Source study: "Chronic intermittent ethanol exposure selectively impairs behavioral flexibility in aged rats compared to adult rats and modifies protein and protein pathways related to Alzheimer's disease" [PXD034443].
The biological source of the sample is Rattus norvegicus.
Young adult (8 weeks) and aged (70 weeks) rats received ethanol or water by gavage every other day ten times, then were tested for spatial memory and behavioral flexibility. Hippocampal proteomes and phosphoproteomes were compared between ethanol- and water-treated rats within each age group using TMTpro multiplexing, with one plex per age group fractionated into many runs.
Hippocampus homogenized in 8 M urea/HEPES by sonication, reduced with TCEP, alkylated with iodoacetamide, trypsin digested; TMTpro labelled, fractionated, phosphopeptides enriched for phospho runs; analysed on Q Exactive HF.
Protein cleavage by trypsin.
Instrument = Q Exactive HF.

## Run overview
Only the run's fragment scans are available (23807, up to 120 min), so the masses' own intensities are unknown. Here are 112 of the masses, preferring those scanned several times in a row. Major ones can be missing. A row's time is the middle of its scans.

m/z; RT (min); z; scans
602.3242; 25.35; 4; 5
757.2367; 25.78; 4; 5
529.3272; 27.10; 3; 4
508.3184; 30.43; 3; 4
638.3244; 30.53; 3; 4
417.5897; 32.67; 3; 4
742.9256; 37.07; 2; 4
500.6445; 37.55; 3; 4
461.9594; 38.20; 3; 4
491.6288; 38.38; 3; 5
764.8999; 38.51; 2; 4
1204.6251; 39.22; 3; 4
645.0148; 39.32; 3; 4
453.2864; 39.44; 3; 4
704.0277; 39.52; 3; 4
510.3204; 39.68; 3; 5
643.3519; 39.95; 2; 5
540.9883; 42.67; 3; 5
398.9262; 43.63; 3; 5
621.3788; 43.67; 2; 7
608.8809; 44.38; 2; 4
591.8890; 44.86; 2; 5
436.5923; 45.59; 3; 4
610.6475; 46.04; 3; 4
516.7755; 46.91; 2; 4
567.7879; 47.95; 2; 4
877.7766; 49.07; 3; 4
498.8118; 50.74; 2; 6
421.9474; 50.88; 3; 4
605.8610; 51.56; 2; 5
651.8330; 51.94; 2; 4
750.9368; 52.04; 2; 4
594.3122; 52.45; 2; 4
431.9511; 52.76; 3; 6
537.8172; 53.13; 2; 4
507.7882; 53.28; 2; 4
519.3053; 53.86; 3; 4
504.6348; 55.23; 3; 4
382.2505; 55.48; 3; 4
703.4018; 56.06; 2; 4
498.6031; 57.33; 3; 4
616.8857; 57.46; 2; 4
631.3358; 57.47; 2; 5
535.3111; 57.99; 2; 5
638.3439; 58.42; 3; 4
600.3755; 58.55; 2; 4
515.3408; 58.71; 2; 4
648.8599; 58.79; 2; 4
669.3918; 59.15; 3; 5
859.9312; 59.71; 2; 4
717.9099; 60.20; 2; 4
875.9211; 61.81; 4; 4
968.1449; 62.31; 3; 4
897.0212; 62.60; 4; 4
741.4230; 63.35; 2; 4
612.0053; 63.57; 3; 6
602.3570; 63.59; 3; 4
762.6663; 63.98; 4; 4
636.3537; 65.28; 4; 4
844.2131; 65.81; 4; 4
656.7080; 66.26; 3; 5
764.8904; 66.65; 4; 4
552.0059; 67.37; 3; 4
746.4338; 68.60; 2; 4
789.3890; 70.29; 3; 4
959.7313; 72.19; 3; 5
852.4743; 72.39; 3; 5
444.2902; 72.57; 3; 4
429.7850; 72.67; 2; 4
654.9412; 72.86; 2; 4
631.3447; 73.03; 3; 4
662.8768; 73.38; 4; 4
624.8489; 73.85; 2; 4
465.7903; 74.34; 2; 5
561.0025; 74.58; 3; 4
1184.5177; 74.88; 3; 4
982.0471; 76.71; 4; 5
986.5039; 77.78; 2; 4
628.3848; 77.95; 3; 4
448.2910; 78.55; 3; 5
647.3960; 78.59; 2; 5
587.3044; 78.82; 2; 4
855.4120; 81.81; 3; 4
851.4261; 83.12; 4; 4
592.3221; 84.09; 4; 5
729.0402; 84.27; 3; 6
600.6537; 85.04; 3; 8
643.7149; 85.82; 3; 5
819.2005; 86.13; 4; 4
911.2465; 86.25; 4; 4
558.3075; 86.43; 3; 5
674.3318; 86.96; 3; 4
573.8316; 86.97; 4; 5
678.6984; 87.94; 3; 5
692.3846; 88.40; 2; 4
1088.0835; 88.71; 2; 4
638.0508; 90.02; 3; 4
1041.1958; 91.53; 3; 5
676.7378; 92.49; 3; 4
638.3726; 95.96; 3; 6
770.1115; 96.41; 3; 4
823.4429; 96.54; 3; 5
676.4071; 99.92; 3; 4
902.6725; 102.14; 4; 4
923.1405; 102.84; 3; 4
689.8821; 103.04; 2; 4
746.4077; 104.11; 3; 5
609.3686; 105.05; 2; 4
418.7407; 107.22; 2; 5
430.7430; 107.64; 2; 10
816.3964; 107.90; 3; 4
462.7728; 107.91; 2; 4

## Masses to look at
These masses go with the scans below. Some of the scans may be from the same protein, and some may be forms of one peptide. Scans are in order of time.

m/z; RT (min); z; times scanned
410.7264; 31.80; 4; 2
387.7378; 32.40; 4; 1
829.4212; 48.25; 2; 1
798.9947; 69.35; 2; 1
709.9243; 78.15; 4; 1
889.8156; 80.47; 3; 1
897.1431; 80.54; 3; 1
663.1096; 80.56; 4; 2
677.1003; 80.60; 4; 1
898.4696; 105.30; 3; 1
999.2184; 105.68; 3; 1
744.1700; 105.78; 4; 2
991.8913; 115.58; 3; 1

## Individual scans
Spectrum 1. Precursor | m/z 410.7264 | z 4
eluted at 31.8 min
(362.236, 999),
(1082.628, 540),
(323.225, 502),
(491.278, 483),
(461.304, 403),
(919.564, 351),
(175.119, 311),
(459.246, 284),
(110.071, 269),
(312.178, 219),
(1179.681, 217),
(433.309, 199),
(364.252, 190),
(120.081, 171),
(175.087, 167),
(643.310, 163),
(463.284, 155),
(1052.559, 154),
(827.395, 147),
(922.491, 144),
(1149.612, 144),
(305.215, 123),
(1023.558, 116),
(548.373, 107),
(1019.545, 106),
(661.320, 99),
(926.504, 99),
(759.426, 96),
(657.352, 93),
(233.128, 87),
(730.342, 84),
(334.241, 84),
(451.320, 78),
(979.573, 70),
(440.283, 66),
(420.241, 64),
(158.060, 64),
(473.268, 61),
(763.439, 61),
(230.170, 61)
Labelled peaks: none
Interpretation: none found

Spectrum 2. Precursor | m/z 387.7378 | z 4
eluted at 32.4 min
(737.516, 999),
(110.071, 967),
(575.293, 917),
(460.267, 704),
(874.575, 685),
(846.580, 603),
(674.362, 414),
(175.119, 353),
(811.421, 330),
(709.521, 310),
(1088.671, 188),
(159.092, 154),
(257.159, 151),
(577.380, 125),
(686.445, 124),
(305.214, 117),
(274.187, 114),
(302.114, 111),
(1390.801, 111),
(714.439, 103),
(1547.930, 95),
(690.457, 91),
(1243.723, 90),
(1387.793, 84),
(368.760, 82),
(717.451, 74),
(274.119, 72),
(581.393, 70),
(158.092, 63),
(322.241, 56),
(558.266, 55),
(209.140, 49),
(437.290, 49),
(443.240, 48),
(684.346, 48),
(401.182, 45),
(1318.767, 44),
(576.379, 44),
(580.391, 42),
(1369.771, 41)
Labelled peaks: 175.119 y1; 274.187 y2; 460.267 y3; 575.293 y4; 674.362 y5; 811.421 y6; 737.516 b1; 874.575 b2; 1088.671 b4; 158.092 y1-NH3; 257.159 y2-NH3; 443.240 y3-NH3; 558.266 y4-NH3; 709.521 a1; 846.580 a2; 1547.930 precursor; 274.119 internal DW-CO; 302.114 internal DW; 401.182 internal VDW; 110.071 imm. H; 159.092 imm. W; 305.214 tag ion
Interpretation: [TMTpro]-K[TMTpro]HVDWVR - 0.99
From: Adenylyl cyclase-associated protein 1 (Cap1, Q08163)

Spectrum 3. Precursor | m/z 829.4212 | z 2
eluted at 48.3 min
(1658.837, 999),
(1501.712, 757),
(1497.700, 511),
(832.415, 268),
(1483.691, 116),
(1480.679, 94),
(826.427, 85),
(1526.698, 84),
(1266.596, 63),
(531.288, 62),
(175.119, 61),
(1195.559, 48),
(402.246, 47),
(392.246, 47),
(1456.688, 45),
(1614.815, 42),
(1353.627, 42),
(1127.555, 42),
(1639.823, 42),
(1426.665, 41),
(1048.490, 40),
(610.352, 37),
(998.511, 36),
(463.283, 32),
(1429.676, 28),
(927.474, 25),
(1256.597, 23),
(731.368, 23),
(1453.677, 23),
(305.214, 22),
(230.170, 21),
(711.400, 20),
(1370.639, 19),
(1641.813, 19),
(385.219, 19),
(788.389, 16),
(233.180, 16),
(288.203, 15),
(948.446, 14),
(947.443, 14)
Labelled peaks: 175.119 y1; 288.203 y2; 402.246 y3; 531.288 y4; 731.368 y6; 832.415 y7; 947.443 y8; 1048.490 y9; 1195.559 y10; 1266.596 y11; 392.246 b1; 463.283 b2; 610.352 b3; 711.400 b4; 826.427 b5; 927.474 b6; 998.511 b7; 1127.555 b8; 1256.597 b9; 1370.639 b10; 385.219 y3-NH3; 305.214 tag ion; 948.446 y8 iso1
Interpretation: [TMTpro]-SAFTDTAEENIR - 0.99
From: Sorting nexin 7 (Snx7, F7EXP7)

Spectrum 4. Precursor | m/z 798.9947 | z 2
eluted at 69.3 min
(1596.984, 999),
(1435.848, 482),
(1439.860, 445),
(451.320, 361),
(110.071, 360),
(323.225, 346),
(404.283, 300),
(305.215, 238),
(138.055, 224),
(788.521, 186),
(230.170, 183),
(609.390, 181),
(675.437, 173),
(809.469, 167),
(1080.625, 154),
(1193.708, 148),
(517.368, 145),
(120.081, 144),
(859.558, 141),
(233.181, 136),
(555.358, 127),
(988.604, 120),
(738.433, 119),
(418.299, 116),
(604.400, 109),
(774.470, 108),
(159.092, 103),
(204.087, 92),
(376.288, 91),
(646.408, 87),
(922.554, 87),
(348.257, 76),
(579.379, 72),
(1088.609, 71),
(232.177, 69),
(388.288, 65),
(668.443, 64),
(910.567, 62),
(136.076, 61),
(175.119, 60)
Labelled peaks: 451.320 y1; 609.390 y3; 738.433 y4; 809.469 y5; 922.554 y6; 1080.625 y8; 1193.708 y9; 404.283 b1; 517.368 b2; 604.400 b3; 675.437 b4; 788.521 b5; 859.558 b6; 988.604 b7; 376.288 a1; 1596.984 precursor; 305.215 tag ion
Interpretation: [TMTpro]-VISALAEGTK[TMTpro] - 0.99
From: Kinesin heavy chain isoform 5C (Kif5c, P56536) (or a close relative)

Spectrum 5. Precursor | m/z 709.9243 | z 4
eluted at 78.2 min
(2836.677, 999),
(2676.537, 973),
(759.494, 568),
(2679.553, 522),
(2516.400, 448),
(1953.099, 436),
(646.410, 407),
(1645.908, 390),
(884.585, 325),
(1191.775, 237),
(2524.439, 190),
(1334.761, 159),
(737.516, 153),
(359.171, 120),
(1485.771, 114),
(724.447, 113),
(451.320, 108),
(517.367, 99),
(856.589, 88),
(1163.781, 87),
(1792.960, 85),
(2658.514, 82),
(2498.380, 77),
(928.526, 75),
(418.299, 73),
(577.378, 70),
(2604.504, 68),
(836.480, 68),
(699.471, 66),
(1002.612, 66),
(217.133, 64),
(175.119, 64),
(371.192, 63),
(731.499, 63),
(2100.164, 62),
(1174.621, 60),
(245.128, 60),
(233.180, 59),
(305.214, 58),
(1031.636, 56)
Labelled peaks: 175.119 y1; 1334.761 y8; 1645.908 y11; 928.526 y13^2+; 1953.099 y14; 2100.164 y15; 737.516 b1; 884.585 b2; 1191.775 b5; 856.589 a2; 1163.781 a5; 2836.677 precursor; 305.214 tag ion
Interpretation: [TMTpro]-K[TMTpro]FPPLPVDK[TMTpro]LEEEINR - 0.90
From: Receptor-type tyrosine-protein phosphatase alpha (Ptpra, A0A8J8YBN3)

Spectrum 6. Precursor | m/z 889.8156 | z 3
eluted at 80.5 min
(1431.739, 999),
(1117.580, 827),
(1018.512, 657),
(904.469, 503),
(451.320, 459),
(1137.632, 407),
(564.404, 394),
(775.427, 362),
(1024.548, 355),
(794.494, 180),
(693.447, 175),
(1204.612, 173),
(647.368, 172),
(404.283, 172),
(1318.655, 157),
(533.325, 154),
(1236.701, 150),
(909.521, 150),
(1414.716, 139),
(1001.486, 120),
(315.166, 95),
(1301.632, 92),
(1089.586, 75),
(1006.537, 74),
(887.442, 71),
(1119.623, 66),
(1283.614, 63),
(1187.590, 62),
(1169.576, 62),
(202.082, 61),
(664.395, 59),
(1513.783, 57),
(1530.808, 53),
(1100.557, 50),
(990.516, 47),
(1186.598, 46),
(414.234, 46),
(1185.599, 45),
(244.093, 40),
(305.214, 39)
Labelled peaks: 451.320 y1; 564.404 y2; 693.447 y3; 794.494 y4; 909.521 y5; 1024.548 y6; 1137.632 y7; 1236.701 y8; 404.283 b1; 533.325 b2; 647.368 b3; 775.427 b4; 904.469 b5; 1018.512 b6; 1117.580 b7; 1204.612 b8; 1318.655 b9; 1431.739 b10; 1530.808 b11; 1006.537 y6-H2O; 1119.623 y7-H2O; 887.442 b5-NH3; 1001.486 b6-NH3; 1100.557 b7-NH3; 1186.598 b8-H2O; 1187.590 b8-NH3; 1301.632 b9-NH3; 1414.716 b10-NH3; 1513.783 b11-NH3; 990.516 a6; 1089.586 a7; 202.082 internal SN; 244.093 internal EN; 315.166 internal SNL; 414.234 internal VSNL; 305.214 tag ion
Interpretation: [TMTpro]-VENQENVSNLVIDDTELK[TMTpro] - 0.99
From: Adenylyl cyclase-associated protein 1 (Cap1, Q08163)

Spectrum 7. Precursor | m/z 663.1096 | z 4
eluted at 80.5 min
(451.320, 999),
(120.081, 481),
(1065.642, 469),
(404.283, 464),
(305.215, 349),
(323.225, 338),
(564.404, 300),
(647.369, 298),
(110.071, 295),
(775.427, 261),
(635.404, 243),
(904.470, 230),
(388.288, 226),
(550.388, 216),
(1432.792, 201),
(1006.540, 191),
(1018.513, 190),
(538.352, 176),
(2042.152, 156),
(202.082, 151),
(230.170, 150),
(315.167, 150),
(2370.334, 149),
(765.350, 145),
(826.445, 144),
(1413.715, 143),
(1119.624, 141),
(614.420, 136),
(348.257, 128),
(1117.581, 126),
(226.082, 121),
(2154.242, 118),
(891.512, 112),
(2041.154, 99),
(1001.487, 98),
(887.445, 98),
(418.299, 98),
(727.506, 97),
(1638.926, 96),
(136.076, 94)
Labelled peaks: 451.320 y1; 564.404 y2; 891.512 y5; 1006.540 y6; 1119.624 y7; 404.283 b1; 647.369 b3; 775.427 b4; 904.470 b5; 1018.513 b6; 1117.581 b7; 887.445 b5-NH3; 1001.487 b6-NH3; 202.082 internal SN; 315.167 internal SNL; 305.215 tag ion
Interpretation: [TMTpro]-VENQENVSNLVIDDT[Dehydrated]ELK[TMTpro] - 0.40 or [TMTpro]-VENQENVSNLVIDD[Dehydrated]TELK[TMTpro] - 0.25 or [TMTpro]-VENQENVSNLVIDDTE[Dehydrated]LK[TMTpro] - 0.20 or [TMTpro]-VENQENVSNLVID[Dehydrated]DTELK[TMTpro] - 0.05
From: Adenylyl cyclase-associated protein 1 (Cap1, Q08163)

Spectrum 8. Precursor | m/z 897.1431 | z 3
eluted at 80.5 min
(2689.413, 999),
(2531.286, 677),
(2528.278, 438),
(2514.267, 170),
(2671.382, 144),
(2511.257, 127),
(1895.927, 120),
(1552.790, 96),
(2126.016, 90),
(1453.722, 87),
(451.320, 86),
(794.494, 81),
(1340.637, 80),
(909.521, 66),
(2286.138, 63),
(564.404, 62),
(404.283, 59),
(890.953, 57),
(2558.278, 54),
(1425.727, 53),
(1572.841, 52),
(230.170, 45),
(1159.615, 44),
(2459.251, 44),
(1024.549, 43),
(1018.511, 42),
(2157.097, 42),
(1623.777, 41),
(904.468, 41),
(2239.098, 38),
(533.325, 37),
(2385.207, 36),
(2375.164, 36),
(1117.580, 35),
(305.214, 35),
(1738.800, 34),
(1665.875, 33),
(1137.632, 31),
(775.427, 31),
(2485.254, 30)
Labelled peaks: none
Interpretation: no peptide assigned

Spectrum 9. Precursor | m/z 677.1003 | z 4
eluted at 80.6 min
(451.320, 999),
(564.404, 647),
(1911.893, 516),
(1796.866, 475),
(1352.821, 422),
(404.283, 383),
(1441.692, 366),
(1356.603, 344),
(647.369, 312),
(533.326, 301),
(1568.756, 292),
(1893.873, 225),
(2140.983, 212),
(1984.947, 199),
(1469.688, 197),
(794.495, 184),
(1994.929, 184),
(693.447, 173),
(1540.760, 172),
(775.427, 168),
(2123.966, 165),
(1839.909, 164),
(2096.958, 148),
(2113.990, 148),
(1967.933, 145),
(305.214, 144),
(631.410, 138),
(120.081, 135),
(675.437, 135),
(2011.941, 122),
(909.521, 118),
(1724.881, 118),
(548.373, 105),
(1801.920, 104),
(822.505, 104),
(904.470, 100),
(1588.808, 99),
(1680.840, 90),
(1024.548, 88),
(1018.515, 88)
Labelled peaks: none
Interpretation: unknown

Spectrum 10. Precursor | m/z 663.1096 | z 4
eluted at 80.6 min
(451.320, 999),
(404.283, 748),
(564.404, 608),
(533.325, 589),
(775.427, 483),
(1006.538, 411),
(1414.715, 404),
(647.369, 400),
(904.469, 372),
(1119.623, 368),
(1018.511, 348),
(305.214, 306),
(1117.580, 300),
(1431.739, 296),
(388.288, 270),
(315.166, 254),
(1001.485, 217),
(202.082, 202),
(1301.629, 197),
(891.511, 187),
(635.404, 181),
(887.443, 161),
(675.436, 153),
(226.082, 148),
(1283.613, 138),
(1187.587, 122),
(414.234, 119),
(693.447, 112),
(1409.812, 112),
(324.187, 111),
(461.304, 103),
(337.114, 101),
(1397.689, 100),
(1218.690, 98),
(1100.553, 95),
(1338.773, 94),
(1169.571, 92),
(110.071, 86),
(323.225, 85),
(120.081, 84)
Labelled peaks: 451.320 y1; 564.404 y2; 693.447 y3; 891.511 y5; 1006.538 y6; 1119.623 y7; 1218.690 y8; 404.283 b1; 533.325 b2; 647.369 b3; 775.427 b4; 904.469 b5; 1018.511 b6; 1117.580 b7; 1431.739 b10; 675.436 y3-H2O; 887.443 b5-NH3; 1001.485 b6-NH3; 1100.553 b7-NH3; 1187.587 b8-NH3; 1301.629 b9-NH3; 1414.715 b10-NH3; 202.082 internal SN; 315.166 internal SNL; 414.234 internal VSNL; 305.214 tag ion
Interpretation: [TMTpro]-VENQENVSNLVIDDT[Dehydrated]ELK[TMTpro] - 0.50 or [TMTpro]-VENQENVSNLVIDD[Dehydrated]TELK[TMTpro] - 0.30 or [TMTpro]-VENQENVSNLVIDDTE[Dehydrated]LK[TMTpro] - 0.05
From: Adenylyl cyclase-associated protein 1 (Cap1, Q08163)

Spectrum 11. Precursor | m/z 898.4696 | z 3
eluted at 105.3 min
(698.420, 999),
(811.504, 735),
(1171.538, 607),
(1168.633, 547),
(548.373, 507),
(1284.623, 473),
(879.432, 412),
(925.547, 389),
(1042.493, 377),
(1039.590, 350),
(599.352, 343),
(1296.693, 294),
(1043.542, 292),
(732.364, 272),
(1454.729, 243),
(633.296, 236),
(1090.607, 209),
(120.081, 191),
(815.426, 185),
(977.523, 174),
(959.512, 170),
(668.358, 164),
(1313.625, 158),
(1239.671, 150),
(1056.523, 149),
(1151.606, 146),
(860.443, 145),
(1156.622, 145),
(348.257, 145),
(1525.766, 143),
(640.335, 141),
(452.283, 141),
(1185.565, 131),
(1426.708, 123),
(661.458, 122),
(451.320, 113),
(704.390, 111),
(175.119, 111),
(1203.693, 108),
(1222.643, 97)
Labelled peaks: 175.119 y1; 633.296 y5; 732.364 y6; 879.432 y7; 1042.493 y8; 1171.538 y9; 1284.623 y10; 1454.729 y12; 1525.766 y13; 452.283 b1; 599.352 b2; 698.420 b3; 811.504 b4; 925.547 b5; 1039.590 b6; 1168.633 b7; 1239.671 b8; 1296.693 b9; 1151.606 b7-NH3; 1222.643 b8-NH3; 120.081 imm. F
Interpretation: [TMTpro]-FFVLNNEAGLLEYFVNEQSR - 0.99
From: Oxysterol-binding protein (Osbpl11, A6IRL8)

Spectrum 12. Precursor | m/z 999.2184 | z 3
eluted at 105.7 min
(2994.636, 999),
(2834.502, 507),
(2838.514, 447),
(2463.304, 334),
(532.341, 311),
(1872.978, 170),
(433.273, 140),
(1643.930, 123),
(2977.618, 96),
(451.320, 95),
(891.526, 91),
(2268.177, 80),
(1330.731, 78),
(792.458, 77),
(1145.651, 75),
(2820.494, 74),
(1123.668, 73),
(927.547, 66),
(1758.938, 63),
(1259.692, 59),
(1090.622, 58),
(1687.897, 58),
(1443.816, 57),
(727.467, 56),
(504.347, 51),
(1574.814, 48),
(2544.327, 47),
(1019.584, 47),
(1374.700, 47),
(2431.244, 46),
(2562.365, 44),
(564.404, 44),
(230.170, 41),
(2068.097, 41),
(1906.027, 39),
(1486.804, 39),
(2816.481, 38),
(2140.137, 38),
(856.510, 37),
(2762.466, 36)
Labelled peaks: 451.320 y1; 564.404 y2; 727.467 y3; 856.510 y4; 927.547 y5; 1123.668 y7; 1906.027 y14; 433.273 b2; 532.341 b3; 792.458 b5; 891.526 b6; 1019.584 b7; 1090.622 b8; 1374.700 b10; 1574.814 b12; 1687.897 b13; 1758.938 b14; 1872.978 b15; 2140.137 b18; 504.347 a3
Interpretation: [TMTpro]-GAVPYVQAFDSLLANPVAEYLK[TMTpro] with a sodium ion in place of a proton (+21.982 Da) (unlocalised) - 0.90
From: Adenylyl cyclase-associated protein 1 (Cap1, Q08163)

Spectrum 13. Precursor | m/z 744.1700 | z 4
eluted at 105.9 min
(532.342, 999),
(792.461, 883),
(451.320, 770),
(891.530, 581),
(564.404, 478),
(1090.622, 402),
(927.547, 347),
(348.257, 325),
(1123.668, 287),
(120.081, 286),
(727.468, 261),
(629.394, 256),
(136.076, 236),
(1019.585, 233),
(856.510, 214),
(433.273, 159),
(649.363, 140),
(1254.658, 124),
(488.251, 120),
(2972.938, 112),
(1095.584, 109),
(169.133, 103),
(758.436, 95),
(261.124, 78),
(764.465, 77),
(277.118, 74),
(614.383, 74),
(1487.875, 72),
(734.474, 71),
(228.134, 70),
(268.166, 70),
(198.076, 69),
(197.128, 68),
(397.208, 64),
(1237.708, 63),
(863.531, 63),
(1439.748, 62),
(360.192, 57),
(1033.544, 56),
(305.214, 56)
Against scan 12, the neutral mass is about 21.98 Da lighter. Shared peaks include that scan's b7, b8, y1, y2, y3, y4, y5 and y7.
Labelled peaks: 451.320 y1; 564.404 y2; 727.468 y3; 856.510 y4; 927.547 y5; 1123.668 y7; 433.273 b2; 532.342 b3; 629.394 b4; 792.461 b5; 891.530 b6; 1019.585 b7; 1090.622 b8; 1439.748 b11; 764.465 a5; 863.531 a6; 169.133 internal VP-CO; 197.128 internal VP; 228.134 internal VQ; 261.124 internal PY; 268.166 internal AVP; 360.192 internal VPY; 397.208 internal PVAE; 488.251 internal PYVQ; 120.081 imm. F; 136.076 imm. Y; 305.214 tag ion
Interpretation: [TMTpro]-GAVPYVQAFDSLLANPVAEYLK[TMTpro] - 0.99
From: Adenylyl cyclase-associated protein 1 (Cap1, Q08163)

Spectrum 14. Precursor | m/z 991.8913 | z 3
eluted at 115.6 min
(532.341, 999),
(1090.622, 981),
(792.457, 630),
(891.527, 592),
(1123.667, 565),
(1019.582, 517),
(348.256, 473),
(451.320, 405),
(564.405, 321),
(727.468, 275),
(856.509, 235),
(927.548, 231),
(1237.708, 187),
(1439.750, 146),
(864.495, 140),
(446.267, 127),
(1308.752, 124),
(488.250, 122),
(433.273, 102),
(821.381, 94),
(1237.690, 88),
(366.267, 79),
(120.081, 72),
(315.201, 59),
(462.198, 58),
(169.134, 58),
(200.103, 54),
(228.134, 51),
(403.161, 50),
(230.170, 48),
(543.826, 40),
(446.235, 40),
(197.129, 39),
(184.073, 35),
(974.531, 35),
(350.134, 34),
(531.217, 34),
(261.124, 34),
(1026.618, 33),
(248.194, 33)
The same neutral mass as scan 13, in a different charge state, but 10 min later. Recurring here: that scan's b8, b11, y1, y2, y3, y4, y5 and y7.
Labelled peaks: 451.320 y1; 564.405 y2; 727.468 y3; 856.509 y4; 927.548 y5; 1026.618 y6; 1123.667 y7; 1237.708 y8; 1308.752 y9; 433.273 b2; 532.341 b3; 792.457 b5; 891.527 b6; 1019.582 b7; 1090.622 b8; 1237.690 b9; 1439.750 b11; 169.134 internal VP-CO; 197.129 internal VP; 200.103 internal QA; 228.134 internal VQ; 261.124 internal PY; 350.134 internal FDS; 462.198 internal QAFD; 488.250 internal PYVQ; 120.081 imm. F
Interpretation: [TMTpro]-GAVPYVQAFDSLLANPVAEYLK[TMTpro] - 0.99
From: Adenylyl cyclase-associated protein 1 (Cap1, Q08163)

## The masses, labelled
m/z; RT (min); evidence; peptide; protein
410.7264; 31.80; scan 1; no label; -
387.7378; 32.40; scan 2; [TMTpro]-K[TMTpro]HVDWVR; Cap1
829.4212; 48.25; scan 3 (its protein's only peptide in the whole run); [TMTpro]-SAFTDTAEENIR; Snx7 (rests on one peptide)
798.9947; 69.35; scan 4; [TMTpro]-VISALAEGTK[TMTpro]; Kif5c (or a close relative)
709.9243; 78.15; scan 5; [TMTpro]-K[TMTpro]FPPLPVDK[TMTpro]LEEEINR; Ptpra
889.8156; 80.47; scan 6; [TMTpro]-VENQENVSNLVIDDTELK[TMTpro]; Cap1
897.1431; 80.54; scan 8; no label; -
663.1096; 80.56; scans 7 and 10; [TMTpro]-VENQENVSNLVIDDT[Dehydrated]ELK[TMTpro] (site uncertain); Cap1
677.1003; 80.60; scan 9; no label; -
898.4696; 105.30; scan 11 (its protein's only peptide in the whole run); [TMTpro]-FFVLNNEAGLLEYFVNEQSR; Osbpl11 (rests on one peptide)
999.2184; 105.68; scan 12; [TMTpro]-GAVPYVQAFDSLLANPVAEYLK[TMTpro] plus a sodium ion in place of a proton (+21.982 Da), site not determined; Cap1
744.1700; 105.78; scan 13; [TMTpro]-GAVPYVQAFDSLLANPVAEYLK[TMTpro]; Cap1
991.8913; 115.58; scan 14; [TMTpro]-GAVPYVQAFDSLLANPVAEYLK[TMTpro]; Cap1

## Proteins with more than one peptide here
- Scans 2, 6, 7, 10, 12, 13 and 14: 3 peptides of Adenylyl cyclase-associated protein 1 (Cap1, Q08163). These scans cover residues 38-59, 177-183 and 330-347 of its 474 residues.